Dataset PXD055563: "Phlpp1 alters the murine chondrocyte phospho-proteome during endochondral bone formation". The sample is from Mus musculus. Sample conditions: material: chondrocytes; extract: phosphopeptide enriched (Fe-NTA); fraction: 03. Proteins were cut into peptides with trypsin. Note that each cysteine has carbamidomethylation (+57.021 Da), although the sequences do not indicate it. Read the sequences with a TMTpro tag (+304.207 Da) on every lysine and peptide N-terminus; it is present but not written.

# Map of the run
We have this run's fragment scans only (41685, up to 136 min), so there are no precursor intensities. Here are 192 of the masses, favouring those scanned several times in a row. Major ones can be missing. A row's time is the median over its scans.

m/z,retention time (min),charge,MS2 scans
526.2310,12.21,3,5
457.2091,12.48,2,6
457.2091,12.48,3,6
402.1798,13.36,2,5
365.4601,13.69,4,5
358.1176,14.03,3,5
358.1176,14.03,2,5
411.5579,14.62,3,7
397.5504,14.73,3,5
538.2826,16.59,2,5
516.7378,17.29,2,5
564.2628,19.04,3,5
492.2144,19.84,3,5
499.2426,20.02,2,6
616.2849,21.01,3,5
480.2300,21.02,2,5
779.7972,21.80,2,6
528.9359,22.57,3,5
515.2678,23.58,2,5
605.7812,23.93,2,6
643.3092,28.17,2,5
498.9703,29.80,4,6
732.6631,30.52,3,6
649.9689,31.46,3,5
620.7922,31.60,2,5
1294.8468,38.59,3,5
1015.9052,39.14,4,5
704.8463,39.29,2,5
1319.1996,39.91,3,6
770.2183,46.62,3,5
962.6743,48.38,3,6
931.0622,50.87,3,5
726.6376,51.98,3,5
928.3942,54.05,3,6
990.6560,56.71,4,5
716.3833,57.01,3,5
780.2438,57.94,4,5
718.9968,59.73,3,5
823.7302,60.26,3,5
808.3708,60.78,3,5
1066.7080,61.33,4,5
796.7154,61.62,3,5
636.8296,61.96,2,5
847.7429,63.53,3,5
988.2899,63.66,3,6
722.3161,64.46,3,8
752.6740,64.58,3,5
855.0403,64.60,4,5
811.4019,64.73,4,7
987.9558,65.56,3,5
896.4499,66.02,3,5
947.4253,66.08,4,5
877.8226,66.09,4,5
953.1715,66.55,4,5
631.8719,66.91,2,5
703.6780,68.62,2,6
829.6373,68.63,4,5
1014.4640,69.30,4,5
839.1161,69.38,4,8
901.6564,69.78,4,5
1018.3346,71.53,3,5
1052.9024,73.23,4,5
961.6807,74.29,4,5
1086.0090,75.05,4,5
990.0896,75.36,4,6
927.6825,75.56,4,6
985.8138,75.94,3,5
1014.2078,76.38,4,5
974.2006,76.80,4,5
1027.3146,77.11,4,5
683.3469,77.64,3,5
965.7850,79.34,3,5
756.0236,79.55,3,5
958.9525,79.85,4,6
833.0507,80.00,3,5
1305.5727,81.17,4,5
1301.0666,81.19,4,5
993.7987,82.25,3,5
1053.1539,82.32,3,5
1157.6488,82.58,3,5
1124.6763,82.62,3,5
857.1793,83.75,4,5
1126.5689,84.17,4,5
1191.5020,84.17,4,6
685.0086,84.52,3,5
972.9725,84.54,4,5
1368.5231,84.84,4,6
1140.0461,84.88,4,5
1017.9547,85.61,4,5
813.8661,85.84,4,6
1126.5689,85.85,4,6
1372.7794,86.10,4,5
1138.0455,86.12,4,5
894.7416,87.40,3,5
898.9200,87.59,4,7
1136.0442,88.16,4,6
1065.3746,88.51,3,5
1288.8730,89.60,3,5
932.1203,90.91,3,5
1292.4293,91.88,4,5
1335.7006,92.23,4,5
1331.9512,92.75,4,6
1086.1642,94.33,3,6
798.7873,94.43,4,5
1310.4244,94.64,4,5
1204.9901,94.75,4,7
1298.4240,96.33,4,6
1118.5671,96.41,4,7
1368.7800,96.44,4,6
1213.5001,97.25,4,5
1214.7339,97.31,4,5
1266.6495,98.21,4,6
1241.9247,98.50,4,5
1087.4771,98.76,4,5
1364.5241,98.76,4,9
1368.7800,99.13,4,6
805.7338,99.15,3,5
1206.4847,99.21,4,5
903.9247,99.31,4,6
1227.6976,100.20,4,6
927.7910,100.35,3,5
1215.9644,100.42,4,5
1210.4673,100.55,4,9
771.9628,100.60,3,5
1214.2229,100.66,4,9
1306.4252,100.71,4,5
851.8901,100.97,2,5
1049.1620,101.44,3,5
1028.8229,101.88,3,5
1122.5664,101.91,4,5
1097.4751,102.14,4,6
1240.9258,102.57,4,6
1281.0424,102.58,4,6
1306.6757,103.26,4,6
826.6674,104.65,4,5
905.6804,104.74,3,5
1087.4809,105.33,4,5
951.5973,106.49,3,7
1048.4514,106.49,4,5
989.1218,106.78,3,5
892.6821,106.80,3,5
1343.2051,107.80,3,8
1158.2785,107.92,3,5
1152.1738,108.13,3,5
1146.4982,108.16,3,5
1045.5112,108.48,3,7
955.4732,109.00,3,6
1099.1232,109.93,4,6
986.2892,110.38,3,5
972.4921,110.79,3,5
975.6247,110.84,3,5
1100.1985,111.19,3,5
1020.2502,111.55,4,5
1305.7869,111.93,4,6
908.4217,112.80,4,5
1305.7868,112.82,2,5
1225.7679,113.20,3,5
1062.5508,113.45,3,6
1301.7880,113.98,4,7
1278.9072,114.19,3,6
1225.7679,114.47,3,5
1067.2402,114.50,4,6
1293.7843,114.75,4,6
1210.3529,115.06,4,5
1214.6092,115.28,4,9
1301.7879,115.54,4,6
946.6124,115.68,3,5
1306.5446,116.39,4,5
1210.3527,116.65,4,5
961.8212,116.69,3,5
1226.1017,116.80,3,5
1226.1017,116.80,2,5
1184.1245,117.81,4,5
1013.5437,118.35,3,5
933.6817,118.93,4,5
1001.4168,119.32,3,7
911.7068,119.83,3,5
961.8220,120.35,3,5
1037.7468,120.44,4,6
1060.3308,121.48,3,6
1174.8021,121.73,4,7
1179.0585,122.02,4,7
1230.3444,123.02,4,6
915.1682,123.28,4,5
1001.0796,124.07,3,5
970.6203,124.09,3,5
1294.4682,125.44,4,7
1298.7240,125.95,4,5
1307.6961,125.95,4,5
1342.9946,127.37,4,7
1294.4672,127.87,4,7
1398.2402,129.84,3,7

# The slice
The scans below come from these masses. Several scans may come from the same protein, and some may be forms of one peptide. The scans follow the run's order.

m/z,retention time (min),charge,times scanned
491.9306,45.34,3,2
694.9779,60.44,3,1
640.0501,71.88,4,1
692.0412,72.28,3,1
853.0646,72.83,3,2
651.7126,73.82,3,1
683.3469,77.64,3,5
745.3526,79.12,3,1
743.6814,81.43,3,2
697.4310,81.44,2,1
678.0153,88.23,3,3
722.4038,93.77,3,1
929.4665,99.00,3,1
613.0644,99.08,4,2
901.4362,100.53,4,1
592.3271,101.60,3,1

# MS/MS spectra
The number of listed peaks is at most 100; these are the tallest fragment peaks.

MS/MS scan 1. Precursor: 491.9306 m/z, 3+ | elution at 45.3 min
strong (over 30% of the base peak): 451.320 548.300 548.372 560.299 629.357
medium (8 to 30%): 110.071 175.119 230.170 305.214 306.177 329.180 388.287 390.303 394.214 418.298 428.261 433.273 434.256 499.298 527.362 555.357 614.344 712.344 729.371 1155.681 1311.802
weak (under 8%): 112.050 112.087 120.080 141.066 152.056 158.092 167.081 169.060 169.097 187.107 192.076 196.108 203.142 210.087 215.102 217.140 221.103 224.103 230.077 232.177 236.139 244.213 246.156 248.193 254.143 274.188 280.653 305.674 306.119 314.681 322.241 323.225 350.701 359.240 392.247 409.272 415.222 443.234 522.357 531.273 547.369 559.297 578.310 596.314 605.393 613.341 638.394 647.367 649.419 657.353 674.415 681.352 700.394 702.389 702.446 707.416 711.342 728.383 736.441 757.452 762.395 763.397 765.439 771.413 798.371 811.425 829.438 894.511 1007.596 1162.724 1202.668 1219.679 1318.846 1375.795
Sequences that fit:
1. IHM(ox)S(ph)GPK (confidence 99%)
Protein: AHNAK nucleoprotein (Ahnak, E9Q616)
Assignments:
Imm-H	110.071
whole tag	305.214
a(1)	390.303
b(1)	418.298
y(1)	451.320
a(2)	527.362
y(2)	548.372
b(2)	555.357
y(3)	605.393
b(3)-64	638.394
y(4)-98	674.415
b(3)	702.389
b(4)-98	771.413

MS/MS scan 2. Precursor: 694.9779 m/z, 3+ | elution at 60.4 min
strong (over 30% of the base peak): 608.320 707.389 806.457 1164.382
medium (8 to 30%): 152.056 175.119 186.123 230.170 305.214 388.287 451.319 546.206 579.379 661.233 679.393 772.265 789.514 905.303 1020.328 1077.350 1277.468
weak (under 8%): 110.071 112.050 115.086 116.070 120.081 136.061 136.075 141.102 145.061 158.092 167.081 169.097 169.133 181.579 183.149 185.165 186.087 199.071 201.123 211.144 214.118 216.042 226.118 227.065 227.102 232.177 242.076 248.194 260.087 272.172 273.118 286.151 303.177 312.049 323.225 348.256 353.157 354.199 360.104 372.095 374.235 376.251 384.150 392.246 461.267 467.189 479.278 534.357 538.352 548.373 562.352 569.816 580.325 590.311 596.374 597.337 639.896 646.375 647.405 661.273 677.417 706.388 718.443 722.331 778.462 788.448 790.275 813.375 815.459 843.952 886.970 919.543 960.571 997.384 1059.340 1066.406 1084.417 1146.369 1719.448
Sequences that fit:
1. SSEVVLSGDDEDY(ph)QR (confidence 99%)
Protein: AHNAK nucleoprotein (Ahnak, E9Q616)
Assignments:
Imm-Y	136.075
internal SG	145.061
y(1)-17	158.092
y(1)	175.119
internal LS	201.123
Imm-Y(ph)	216.042
internal SGD-18	242.076
internal SGD	260.087
y(2)-17	286.151
y(2)	303.177
whole tag	305.214
internal DDE	360.104
internal Y(ph)Q	372.095
b(1)	392.246
b(2)-18	461.267
b(2)	479.278
y(3)	546.206
a(3)	580.325
b(3)-18	590.311
b(3)	608.320
y(4)	661.233
a(4)	679.393
b(4)	707.389
y(5)-18	772.265
a(5)	778.462
b(5)-18	788.448
y(5)	790.275
b(5)	806.457
y(6)	905.303
b(6)	919.543
y(7)	1020.328
y(8)-18	1059.340
y(8)	1077.350
y(9)-18	1146.369
y(9)	1164.382
y(10)	1277.468

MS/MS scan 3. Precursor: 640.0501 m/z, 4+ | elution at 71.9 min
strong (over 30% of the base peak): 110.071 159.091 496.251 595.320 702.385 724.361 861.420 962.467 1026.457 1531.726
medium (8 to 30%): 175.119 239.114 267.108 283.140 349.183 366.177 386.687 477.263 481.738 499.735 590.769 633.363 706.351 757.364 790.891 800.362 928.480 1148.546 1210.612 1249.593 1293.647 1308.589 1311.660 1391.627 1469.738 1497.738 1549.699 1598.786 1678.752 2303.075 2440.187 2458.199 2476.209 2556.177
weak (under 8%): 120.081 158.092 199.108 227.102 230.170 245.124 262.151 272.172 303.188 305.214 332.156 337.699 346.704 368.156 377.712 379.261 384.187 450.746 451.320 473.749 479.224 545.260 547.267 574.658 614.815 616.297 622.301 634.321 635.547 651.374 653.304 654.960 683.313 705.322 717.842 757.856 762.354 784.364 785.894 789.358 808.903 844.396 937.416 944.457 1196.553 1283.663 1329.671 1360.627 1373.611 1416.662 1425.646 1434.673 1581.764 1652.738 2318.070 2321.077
Sequences that fit:
1. GDRS(ph)PEPGQTWTHEVFSSR (confidence 99%)
Protein: AHNAK nucleoprotein (Ahnak, E9Q616)
Assignments:
Imm-H	110.071
Imm-F	120.081
y(1)-17	158.092
Imm-W	159.091
y(1)	175.119
internal PE-28	199.108
internal PE	227.102
internal TH	239.114
y(2)-17	245.124
y(2)	262.151
internal HE	267.108
internal PGQ	283.140
whole tag	305.214
y(3)-17	332.156
y(3)	349.183
internal HEV	366.177
internal THE	368.156
internal PGQT	384.187
b(2)	477.263
y(4)-17	479.224
y(8)(2+)	481.738
y(4)	496.251
b(8)(2+)	590.769
y(5)	595.320
y(10)-18(2+)	616.297
b(3)	633.363
prec-18(4+)	635.547
b(14)(3+)	654.960
b(4)-98	702.385
b(10)(2+)	705.322
y(6)-18	706.351
y(12)(2+)	717.842
y(6)	724.361
y(13)-18(2+)	757.364
y(13)-17(2+)	757.856
b(11)-18(2+)	789.358
b(4)	800.362
y(7)-17	844.396
y(7)	861.420
b(6)-98	928.480
y(8)-18	944.457
y(8)	962.467
b(6)	1026.457
y(9)	1148.546
b(9)-98	1210.612
y(10)	1249.593
b(9)	1308.589
b(10)-98	1311.660
y(11)-17	1360.627
b(10)-18	1391.627
y(12)-18	1416.662
y(12)	1434.673
b(11)-98	1497.738
y(13)	1531.726
b(12)-98	1598.786
b(12)-18	1678.752

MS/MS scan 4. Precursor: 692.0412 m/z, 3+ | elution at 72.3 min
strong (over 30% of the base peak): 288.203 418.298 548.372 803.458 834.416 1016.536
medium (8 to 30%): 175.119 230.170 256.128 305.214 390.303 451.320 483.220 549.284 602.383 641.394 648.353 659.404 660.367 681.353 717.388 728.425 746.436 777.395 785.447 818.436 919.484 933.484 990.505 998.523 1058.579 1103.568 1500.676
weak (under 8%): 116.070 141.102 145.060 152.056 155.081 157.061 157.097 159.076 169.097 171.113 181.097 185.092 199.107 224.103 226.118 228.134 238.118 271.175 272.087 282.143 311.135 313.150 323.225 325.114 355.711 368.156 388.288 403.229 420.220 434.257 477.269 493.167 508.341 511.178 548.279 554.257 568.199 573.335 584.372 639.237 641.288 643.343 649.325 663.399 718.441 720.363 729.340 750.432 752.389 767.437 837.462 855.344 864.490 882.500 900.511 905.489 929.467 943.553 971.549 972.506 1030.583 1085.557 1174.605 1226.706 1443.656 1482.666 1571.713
Sequences that fit:
1. LPSGSGPASPTTGSAVDIR (confidence 99%)
Protein: AHNAK nucleoprotein (Ahnak, E9Q616)
Assignments:
internal PA-28	141.102
internal SG	145.060
internal GP	155.081
internal PS-28	157.097
internal AS	159.076
internal PA	169.097
internal AV	171.113
y(1)	175.119
internal PT-18	181.097
internal PS	185.092
internal PT	199.107
internal GPA	226.118
internal PAS-18	238.118
internal PAS	256.128
y(2)-17	271.175
y(2)	288.203
whole tag	305.214
internal SGPA	313.150
a(1)	390.303
y(3)	403.229
b(1)	418.298
internal PSGSGP	483.220
y(5)	573.335
b(3)-18	584.372
b(3)	602.383
b(4)-18	641.394
y(6)-17	643.343
b(4)	659.404
y(6)	660.367
y(7)	717.388
a(5)	718.441
b(5)-18	728.425
b(5)	746.436
b(6)-18	785.447
b(6)	803.458
y(8)	818.436
b(7)-18	882.500
b(7)	900.511
y(9)	919.484
a(8)	943.553
b(8)	971.549
y(10)-18	998.523
y(10)	1016.536
a(9)	1030.583
b(9)	1058.579
y(11)-18	1085.557
y(11)	1103.568
y(12)	1174.605

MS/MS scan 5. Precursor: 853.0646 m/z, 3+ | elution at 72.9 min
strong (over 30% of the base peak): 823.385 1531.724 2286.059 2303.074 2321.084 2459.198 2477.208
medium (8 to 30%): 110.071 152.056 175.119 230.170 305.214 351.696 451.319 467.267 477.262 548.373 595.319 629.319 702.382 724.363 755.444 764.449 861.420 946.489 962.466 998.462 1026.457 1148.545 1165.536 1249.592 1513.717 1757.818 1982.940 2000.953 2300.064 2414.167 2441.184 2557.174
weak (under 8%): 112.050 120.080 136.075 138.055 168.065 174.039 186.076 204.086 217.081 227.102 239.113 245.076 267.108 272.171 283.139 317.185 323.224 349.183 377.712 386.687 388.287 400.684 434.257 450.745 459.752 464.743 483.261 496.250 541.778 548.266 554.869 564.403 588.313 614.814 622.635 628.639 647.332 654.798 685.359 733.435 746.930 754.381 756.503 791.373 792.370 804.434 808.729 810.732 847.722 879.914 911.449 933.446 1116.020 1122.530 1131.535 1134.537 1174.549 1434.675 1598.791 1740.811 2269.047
Same neutral mass as scan 3, in a different charge state. The peaks in common include scan 3's y(5), y(6), y(7), y(8), y(9), y(10), y(12) and y(13).
Sequences that fit:
1. GDRS(ph)PEPGQTWTHEVFSSR (confidence 99%)
Protein: AHNAK nucleoprotein (Ahnak, E9Q616)
Assignments:
Imm-H	110.071
Imm-F	120.080
y(1)	175.119
internal PGQ	283.139
whole tag	305.214
b(3)(2+)	317.185
y(3)	349.183
b(4)-98(2+)	351.696
b(4)(2+)	400.684
b(6)-98(2+)	464.743
b(2)	477.262
y(4)	496.250
b(8)-98(2+)	541.778
y(5)	595.319
b(9)(2+)	654.798
b(4)-98	702.382
y(6)	724.363
y(7)	861.420
y(8)	962.466
a(6)	998.462
b(6)	1026.457
y(9)	1148.545
y(10)	1249.592
y(12)	1434.675
y(13)-18	1513.717
y(13)	1531.724
b(12)-98	1598.791
y(15)	1757.818
y(17)-98	1982.940
prec	2557.174

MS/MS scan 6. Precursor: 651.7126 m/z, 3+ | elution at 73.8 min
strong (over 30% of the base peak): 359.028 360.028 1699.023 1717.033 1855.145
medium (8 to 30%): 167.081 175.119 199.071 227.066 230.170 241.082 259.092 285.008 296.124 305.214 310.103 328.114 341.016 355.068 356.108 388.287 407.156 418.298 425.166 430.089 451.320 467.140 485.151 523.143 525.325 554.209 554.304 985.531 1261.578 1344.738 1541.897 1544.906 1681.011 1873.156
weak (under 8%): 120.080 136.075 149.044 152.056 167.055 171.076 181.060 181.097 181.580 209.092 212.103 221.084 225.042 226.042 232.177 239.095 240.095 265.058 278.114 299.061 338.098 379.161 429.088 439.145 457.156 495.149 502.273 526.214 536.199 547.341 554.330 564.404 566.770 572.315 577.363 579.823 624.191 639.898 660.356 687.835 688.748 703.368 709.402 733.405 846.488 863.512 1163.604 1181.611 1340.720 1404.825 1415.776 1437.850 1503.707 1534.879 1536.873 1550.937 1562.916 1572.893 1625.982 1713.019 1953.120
Sequences that fit:
1. LEGELKGS(ph)K (confidence 90%)
Protein: AHNAK nucleoprotein (Ahnak, E9Q616)
Assignments:
whole tag	305.214
b(1)	418.298
y(1)	451.320
b(2)	547.341
y(4)(2+)	554.330
y(3)-98	577.363
b(6)(2+)	639.898
b(4)	733.405
b(5)	846.488
b(8)-98	1404.825
y(8)-98	1437.850
prec	1953.120

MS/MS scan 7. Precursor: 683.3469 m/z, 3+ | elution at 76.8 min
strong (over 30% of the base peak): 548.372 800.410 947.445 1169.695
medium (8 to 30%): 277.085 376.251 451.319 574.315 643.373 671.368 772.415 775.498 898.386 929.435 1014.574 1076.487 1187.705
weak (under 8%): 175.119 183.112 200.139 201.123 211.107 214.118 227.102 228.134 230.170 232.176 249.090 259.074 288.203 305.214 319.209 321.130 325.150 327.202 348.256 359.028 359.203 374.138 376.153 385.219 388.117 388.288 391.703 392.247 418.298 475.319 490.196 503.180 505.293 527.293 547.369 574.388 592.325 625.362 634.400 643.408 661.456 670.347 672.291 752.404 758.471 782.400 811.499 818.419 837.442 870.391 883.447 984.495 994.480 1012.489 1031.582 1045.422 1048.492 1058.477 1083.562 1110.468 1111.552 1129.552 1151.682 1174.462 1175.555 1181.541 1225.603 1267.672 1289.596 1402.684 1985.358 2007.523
Sequences that fit:
1. AES(ph)PEM(ox)EVNLPK (confidence 99%)
Protein: AHNAK nucleoprotein (Ahnak, E9Q616)
Assignments:
internal NL-28	200.139
internal VN	214.118
internal PE	227.102
internal NL	228.134
internal EM(ox)-28	249.090
internal EM(ox)-18	259.074
internal EM(ox)	277.085
whole tag	305.214
internal VNL	327.202
a(1)	348.256
internal PEM(ox)	374.138
internal M(ox)EV	376.153
b(1)	376.251
y(1)	451.319
internal M(ox)EVN	490.196
internal PEM(ox)E	503.180
b(2)	505.293
y(2)	548.372
b(3)-98	574.315
y(3)	661.456
b(4)-98	671.368
b(3)	672.291
y(4)-17	758.471
y(4)	775.498
b(5)-98	800.410
a(5)	870.391
b(5)	898.386
b(6)-98	947.445
b(6)	1045.422
b(7)-98	1076.487
b(7)-64	1110.468
b(7)	1174.462
b(8)-98	1175.555
b(9)-98	1289.596
b(10)-98	1402.684

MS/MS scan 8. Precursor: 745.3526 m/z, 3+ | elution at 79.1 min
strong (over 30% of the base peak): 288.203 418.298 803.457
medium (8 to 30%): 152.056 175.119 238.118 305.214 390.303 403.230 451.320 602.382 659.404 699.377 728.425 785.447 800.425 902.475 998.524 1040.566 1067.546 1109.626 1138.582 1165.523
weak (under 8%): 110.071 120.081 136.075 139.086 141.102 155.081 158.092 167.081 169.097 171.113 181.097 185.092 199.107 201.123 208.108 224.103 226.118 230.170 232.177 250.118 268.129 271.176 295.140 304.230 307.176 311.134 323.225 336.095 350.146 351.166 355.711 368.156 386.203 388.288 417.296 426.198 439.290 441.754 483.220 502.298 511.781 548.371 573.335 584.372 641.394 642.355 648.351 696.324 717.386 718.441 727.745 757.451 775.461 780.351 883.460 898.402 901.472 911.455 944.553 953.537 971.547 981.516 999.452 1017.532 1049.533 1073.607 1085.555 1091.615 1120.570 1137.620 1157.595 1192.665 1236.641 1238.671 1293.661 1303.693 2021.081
Relative to scan 4, this peptide measures about 159.93 Da heavier. Recurring here: scan 4's b(3), b(4), b(6), b(8), y(1), y(2), y(3) and y(5).
Sequences that fit:
1. LPSGSGPAS(ph)PTTGS(ph)AVDIR (confidence 95%)
Protein: AHNAK nucleoprotein (Ahnak, E9Q616)
Assignments:
internal PA-28	141.102
internal GP	155.081
y(1)-17	158.092
internal PS-18	167.081
internal PA	169.097
internal AV	171.113
y(1)	175.119
internal PT-18	181.097
internal PS	185.092
internal PT	199.107
internal GPA	226.118
y(2)-17	271.176
y(2)	288.203
whole tag	305.214
internal PAS(ph)	336.095
y(3)-17	386.203
a(1)	390.303
y(3)	403.230
b(1)	418.298
internal PSGSGP	483.220
y(4)	502.298
y(5)	573.335
b(3)-18	584.372
b(3)	602.382
b(4)-18	641.394
y(6)-98	642.355
b(4)	659.404
y(7)-98	699.377
b(5)-18	728.425
a(6)	775.461
b(6)-18	785.447
y(8)-98	800.425
b(6)	803.457
y(8)	898.402
y(9)-98	901.472
b(8)-18	953.537
b(8)	971.547
y(10)-98	998.524
y(9)	999.452
b(9)-98	1040.566
b(10)-98	1137.620
y(11)-98	1165.523
b(11)-98	1238.671

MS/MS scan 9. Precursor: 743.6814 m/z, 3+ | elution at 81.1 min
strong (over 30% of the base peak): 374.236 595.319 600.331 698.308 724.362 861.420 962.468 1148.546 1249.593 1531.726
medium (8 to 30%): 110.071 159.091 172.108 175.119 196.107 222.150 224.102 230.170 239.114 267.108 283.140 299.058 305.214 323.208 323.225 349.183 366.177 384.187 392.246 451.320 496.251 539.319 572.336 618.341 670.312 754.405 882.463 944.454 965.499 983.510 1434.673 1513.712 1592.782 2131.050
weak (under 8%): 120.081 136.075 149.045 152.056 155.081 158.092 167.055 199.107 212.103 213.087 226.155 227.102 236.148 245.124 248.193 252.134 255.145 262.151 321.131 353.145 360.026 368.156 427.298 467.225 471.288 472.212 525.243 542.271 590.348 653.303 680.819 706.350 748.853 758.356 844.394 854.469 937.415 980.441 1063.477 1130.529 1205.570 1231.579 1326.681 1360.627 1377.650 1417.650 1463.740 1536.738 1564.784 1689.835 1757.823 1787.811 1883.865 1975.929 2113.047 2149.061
Against scan 3, this peptide measures about 328.15 Da lighter. Shared peaks include scan 3's y(5), y(6), y(7), y(8), y(9), y(10), y(12) and y(13). Shifted by that mass: scan 3's b(4) to 472.212 (b(1) here), b(6) to 698.308 (b(3) here), b(9) to 980.441 (b(6) here).
Sequences that fit:
1. S(ph)PEPGQTWTHEVFSSR (confidence 99%)
Protein: AHNAK nucleoprotein (Ahnak, E9Q616)
Assignments:
Imm-H	110.071
Imm-F	120.081
internal PG	155.081
y(1)-17	158.092
Imm-W	159.091
y(1)	175.119
internal PE-28	199.107
internal PE	227.102
internal TH	239.114
y(2)-17	245.124
y(2)	262.151
internal HE	267.108
internal PGQ	283.140
whole tag	305.214
y(3)	349.183
internal HEV	366.177
internal THE	368.156
internal PGQT	384.187
internal THEV	467.225
b(2)-98	471.288
b(1)	472.212
y(4)	496.251
y(5)	595.319
b(3)-98	600.331
a(3)	670.312
y(11)-17(2+)	680.819
b(3)	698.308
y(6)-18	706.350
y(6)	724.362
b(5)-98	754.405
y(7)-17	844.394
y(7)	861.420
b(6)-98	882.463
y(8)-18	944.454
y(8)	962.468
b(6)	980.441
b(7)-98	983.510
b(7)-18	1063.477
y(9)-18	1130.529
y(9)	1148.546
y(10)-18	1231.579
y(10)	1249.593
y(11)-17	1360.627
y(11)	1377.650
y(12)-17	1417.650
y(12)	1434.673
y(13)-18	1513.712
y(13)	1531.726
b(11)-98	1536.738
y(15)	1757.823

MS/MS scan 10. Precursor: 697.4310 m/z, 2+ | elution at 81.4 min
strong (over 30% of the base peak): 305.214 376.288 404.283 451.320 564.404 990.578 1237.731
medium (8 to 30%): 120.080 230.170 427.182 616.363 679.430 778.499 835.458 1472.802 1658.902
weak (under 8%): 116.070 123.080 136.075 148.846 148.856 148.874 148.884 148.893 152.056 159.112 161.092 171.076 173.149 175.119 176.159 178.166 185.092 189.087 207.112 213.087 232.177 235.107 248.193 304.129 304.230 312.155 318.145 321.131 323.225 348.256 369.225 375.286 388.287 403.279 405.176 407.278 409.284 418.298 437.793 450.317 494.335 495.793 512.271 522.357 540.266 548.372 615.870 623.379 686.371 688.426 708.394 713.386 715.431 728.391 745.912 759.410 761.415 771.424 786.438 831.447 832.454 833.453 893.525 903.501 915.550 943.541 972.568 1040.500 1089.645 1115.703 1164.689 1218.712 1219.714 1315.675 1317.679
Sequences that fit:
1. VPDVDIK (confidence 99%)
Protein: AHNAK nucleoprotein (Ahnak, E9Q616)
Assignments:
internal PD-28	185.092
internal PD	213.087
whole tag	305.214
internal PDV	312.155
a(1)	376.288
b(1)	404.283
internal PDVD	427.182
y(1)	451.320
y(6)(2+)	495.793
internal PDVDI	540.266
y(2)	564.404
b(3)	616.363
y(3)	679.430
prec-18(2+)	688.426
b(4)	715.431
y(4)	778.499
y(5)	893.525
a(6)	915.550
b(6)	943.541
y(6)-18	972.568
y(6)	990.578

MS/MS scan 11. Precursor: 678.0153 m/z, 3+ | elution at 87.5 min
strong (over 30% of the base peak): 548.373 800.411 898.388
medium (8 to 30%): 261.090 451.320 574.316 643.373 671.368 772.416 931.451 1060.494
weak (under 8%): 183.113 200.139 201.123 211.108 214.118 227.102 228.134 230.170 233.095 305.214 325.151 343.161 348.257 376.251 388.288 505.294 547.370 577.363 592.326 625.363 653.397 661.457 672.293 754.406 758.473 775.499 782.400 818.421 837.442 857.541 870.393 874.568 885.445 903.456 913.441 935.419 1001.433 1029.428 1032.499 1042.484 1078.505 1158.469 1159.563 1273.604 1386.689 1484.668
Compared with scan 7, this peptide measures about 15.99 Da lighter. Shared peaks include that scan's b(1), b(2), b(3), b(5), y(1), y(2), y(3) and y(4). Moved by the same mass: scan 7's b(6) to 1029.428, b(7) to 1158.469.
Sequences that fit:
1. AES(ph)PEMEVNLPK (confidence 99%)
Protein: AHNAK nucleoprotein (Ahnak, E9Q616)
Assignments:
internal NL-28	200.139
internal VN	214.118
internal PE	227.102
internal NL	228.134
internal EM-28	233.095
internal EM	261.090
whole tag	305.214
internal EVN-18	325.151
internal EVN	343.161
a(1)	348.257
b(1)	376.251
y(1)	451.320
b(2)	505.294
y(2)	548.373
b(3)-98	574.316
y(3)	661.457
b(4)-98	671.368
b(3)	672.293
y(4)-17	758.473
y(4)	775.499
b(5)-98	800.411
y(5)-17	857.541
a(5)	870.393
y(5)	874.568
b(5)	898.388
b(6)-98	931.451
a(6)	1001.433
b(6)	1029.428
b(7)-98	1060.494
b(7)	1158.469
b(8)-98	1159.563
b(9)-98	1273.604
b(10)-98	1386.689
b(10)	1484.668

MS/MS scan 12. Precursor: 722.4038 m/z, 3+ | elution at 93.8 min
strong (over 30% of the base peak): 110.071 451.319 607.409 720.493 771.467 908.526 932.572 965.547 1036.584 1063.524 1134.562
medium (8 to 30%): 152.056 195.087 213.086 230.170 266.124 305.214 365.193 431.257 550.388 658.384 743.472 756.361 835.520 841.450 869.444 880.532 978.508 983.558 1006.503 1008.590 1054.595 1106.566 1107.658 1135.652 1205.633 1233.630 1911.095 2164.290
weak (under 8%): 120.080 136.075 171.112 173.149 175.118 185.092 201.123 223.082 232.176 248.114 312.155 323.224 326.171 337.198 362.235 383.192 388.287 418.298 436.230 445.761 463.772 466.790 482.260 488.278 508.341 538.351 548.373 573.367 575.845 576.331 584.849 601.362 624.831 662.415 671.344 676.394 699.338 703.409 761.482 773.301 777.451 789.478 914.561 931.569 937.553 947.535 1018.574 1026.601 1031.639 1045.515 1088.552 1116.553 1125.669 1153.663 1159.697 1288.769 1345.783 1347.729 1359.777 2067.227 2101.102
Sequences that fit:
1. GS(ph)GLGLHGAVPDIGVK (confidence 99%)
Protein: AHNAK nucleoprotein (Ahnak, E9Q616)
Assignments:
Imm-H	110.071
internal GL	171.112
internal PD-28	185.092
internal HG	195.087
internal PD	213.086
internal HGA	266.124
whole tag	305.214
internal VPD	312.155
internal PDI	326.171
b(1)	362.235
internal GLHG	365.193
internal AVPD	383.192
b(2)-98	431.257
y(1)	451.319
y(6)(2+)	466.790
internal PDIGV	482.260
b(3)-98	488.278
y(2)	550.388
b(4)-98	601.362
y(3)	607.409
b(5)-98	658.384
a(4)	671.344
b(4)	699.338
y(4)	720.493
b(5)	756.361
b(6)-98	771.467
y(5)	835.520
a(6)	841.450
b(6)	869.444
b(7)-98	908.526
y(6)-18	914.561
y(6)	932.572
b(8)-98	965.547
a(7)	978.508
b(7)	1006.503
y(7)	1031.639
b(9)-98	1036.584
b(8)-18	1045.515
b(8)	1063.524
a(9)	1106.566
b(9)-18	1116.553
b(9)	1134.562
b(10)-98	1135.652
y(9)	1159.697
a(10)	1205.633
b(10)	1233.630
b(12)-98	1347.729

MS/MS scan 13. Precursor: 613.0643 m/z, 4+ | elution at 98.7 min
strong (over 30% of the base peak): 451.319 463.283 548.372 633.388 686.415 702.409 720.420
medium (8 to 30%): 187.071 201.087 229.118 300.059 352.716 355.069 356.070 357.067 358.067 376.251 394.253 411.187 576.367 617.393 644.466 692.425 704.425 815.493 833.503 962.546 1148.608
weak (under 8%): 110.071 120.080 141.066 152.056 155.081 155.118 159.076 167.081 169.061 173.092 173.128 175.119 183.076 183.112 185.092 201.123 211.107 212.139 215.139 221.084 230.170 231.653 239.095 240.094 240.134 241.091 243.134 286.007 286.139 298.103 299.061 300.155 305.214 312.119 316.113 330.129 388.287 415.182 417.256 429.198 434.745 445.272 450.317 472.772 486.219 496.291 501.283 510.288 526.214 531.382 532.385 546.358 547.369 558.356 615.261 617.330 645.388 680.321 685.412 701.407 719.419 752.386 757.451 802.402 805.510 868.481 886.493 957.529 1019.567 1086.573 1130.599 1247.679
Sequences that fit:
1. ASLGSLEGEVEAEASS(ph)PK (confidence 95%)
Protein: AHNAK nucleoprotein (Ahnak, E9Q616)
Assignments:
internal AS-18	141.066
internal AS	159.076
internal EG-18	169.061
internal EA-28	173.092
internal SL-28	173.128
internal EA-18	183.076
internal SL-18	183.112
internal EG	187.071
internal EA	201.087
internal SL	201.123
internal EV-18	211.107
internal LE-28	215.139
internal EV	229.118
internal LE	243.134
internal GEV	286.139
internal EGE-18	298.103
internal LEG	300.155
whole tag	305.214
internal EAE-18	312.119
internal EGE	316.113
internal EAE	330.129
y(4)-98(2+)	352.716
b(1)	376.251
internal EGEV	415.182
internal LEGE	429.198
b(2)-18	445.272
y(1)	451.319
b(2)	463.283
y(2)	548.372
b(3)-18	558.356
b(3)	576.367
y(3)-98	617.393
b(4)	633.388
a(5)	692.425
b(5)-18	702.409
y(4)-98	704.425
b(5)	720.420
y(4)	802.402
a(6)	805.510
b(6)-18	815.493
b(6)	833.503
b(7)	962.546
b(8)	1019.567
b(9)-18	1130.599
b(9)	1148.608
b(10)	1247.679

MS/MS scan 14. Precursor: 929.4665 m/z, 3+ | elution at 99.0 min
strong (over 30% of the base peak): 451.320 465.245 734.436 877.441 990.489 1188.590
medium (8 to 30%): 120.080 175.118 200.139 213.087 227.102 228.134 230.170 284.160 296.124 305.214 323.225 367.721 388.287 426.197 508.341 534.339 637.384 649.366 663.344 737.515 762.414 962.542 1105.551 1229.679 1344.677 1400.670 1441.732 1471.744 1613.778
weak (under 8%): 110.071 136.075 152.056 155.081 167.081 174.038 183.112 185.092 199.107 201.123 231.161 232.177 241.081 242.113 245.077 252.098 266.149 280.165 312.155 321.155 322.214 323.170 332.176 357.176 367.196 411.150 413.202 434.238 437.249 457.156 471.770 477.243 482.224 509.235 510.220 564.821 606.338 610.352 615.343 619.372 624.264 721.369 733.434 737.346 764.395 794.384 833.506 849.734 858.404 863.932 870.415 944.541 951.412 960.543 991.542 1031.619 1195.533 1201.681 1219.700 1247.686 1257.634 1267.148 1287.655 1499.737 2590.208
Sequences that fit:
1. CPTVDIDT(ph)PDVNIEVPEGK (confidence 99%)
Protein: AHNAK nucleoprotein (Ahnak, E9Q616)
Assignments:
internal TV-18	183.112
internal PD-28	185.092
internal PT	199.107
internal NI-28	200.139
internal TV	201.123
internal PD	213.087
internal PE	227.102
internal NI	228.134
whole tag	305.214
internal PDV	312.155
internal NIE	357.176
y(4)(2+)	367.721
internal PTVD	413.202
internal PDVN	426.197
a(1)	437.249
y(1)	451.320
b(1)	465.245
y(2)	508.341
y(3)-18	619.372
y(3)	637.384
b(3)	663.344
y(4)	734.436
b(4)	762.414
y(5)	833.506
b(5)	877.441
y(6)-18	944.541
y(6)	962.542
b(7)	1105.551
b(8)-98	1188.590
b(10)-98	1400.670
b(11)-98	1499.737
b(12)-98	1613.778

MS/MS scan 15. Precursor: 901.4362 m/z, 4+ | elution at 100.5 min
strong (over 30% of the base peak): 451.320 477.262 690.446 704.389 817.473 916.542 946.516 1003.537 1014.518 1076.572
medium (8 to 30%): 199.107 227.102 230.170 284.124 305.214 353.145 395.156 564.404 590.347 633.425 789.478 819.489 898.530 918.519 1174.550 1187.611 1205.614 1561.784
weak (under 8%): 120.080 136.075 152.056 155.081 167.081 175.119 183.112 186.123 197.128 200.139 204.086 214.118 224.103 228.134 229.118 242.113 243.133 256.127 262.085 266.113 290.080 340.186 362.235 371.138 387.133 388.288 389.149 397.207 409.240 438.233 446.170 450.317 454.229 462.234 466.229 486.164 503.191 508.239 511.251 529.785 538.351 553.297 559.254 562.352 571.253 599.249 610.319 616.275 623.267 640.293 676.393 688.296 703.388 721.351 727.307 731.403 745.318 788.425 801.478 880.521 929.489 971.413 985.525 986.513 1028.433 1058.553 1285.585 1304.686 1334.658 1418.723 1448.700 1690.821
Sequences that fit:
1. GDINIEGPSM(ox)NIEGPELNVECPEGS(ph)LK (confidence 99%)
Protein: AHNAK nucleoprotein (Ahnak, E9Q616)
Assignments:
internal GP	155.081
internal NV-28	186.123
internal PE-28	199.107
internal IN-28	200.139
internal NV	214.118
internal GPS-18	224.103
internal PE	227.102
internal IN	228.134
internal DI	229.118
internal GPS	242.113
internal IE	243.133
internal M(ox)N	262.085
internal EGP-18	266.113
internal EGP	284.124
internal EC	290.080
whole tag	305.214
internal PEL	340.186
b(1)	362.235
internal VEC-18	371.138
internal ECP	387.133
internal VEC	389.149
internal IEGP	397.207
internal PSM(ox)N	446.170
y(1)	451.320
internal PELN	454.229
b(2)	477.262
internal NVEC	503.191
internal PELNV	553.297
internal PSM(ox)NI	559.254
a(3)	562.352
y(2)	564.404
b(3)	590.347
y(3)-98	633.425
a(4)	676.393
internal PSM(ox)NIE	688.296
y(4)-98	690.446
b(4)	704.389
y(3)	731.403
y(4)	788.425
a(5)	789.478
b(5)	817.473
y(5)-98	819.489
y(6)-98	916.542
a(6)	918.519
b(6)-17	929.489
b(6)	946.516
b(7)-18	985.525
b(7)-17	986.513
b(7)	1003.537
y(6)	1014.518
y(7)-98	1076.572
y(7)	1174.550
b(9)	1187.611
y(8)-98	1205.614
y(8)-18	1285.585
y(9)-98	1304.686
b(10)	1334.658
y(10)-98	1418.723
b(11)	1448.700
b(12)	1561.784
b(13)	1690.821

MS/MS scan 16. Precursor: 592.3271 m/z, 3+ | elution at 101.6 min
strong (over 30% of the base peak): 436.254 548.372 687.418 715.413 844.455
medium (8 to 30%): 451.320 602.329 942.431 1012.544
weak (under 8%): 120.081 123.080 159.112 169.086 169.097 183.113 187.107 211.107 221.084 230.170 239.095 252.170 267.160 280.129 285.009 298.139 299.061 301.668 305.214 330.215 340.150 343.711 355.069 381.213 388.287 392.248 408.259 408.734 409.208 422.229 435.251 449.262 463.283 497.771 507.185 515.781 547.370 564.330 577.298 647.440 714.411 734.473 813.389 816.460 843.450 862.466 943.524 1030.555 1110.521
Sequences that fit:
1. MPS(ph)LEVSVPK (confidence 99%)
Protein: AHNAK nucleoprotein (Ahnak, E9Q616)
Assignments:
internal VS-28	159.112
internal VS-18	169.097
internal VS	187.107
whole tag	305.214
a(1)	408.259
b(1)	436.254
y(1)	451.320
internal PS(ph)LE	507.185
y(2)	548.372
b(3)-98	602.329
y(3)	647.440
b(4)-98	715.413
y(4)	734.473
b(4)	813.389
b(5)-98	844.455
b(5)	942.431
b(6)-98	943.524
b(7)-98	1030.555
b(7)-18	1110.521

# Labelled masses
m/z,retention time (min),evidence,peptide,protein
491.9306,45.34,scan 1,IHM(ox)S(ph)GPK,Ahnak
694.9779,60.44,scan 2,SSEVVLSGDDEDY(ph)QR,Ahnak
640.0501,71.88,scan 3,GDRS(ph)PEPGQTWTHEVFSSR,Ahnak
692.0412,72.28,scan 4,LPSGSGPASPTTGSAVDIR,Ahnak
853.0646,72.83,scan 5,GDRS(ph)PEPGQTWTHEVFSSR,Ahnak
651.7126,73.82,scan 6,LEGELKGS(ph)K,Ahnak
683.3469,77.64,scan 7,AES(ph)PEM(ox)EVNLPK,Ahnak
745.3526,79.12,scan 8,LPSGSGPAS(ph)PTTGS(ph)AVDIR,Ahnak
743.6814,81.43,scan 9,S(ph)PEPGQTWTHEVFSSR,Ahnak
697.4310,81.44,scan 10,VPDVDIK,Ahnak
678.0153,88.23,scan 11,AES(ph)PEMEVNLPK,Ahnak
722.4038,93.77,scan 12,GS(ph)GLGLHGAVPDIGVK,Ahnak
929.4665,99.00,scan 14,CPTVDIDT(ph)PDVNIEVPEGK,Ahnak
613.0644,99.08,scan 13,ASLGSLEGEVEAEASS(ph)PK,Ahnak
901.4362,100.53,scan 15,GDINIEGPSM(ox)NIEGPELNVECPEGS(ph)LK,Ahnak
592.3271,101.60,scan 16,MPS(ph)LEVSVPK,Ahnak

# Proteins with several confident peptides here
- Scans 1, 2, 3, 4, 5, 6, 7, 8, 9, 10, 11, 12, 13, 14, 15 and 16: 13 peptides of AHNAK nucleoprotein (Ahnak, E9Q616). These scans cover residues 91-124, 209-227, 723-731, 891-902, 1225-1231, 3229-3255, 4201-4219, 4684-4693, 4808-4814, 5302-5317 and 5521-5538 of its 5656 residues.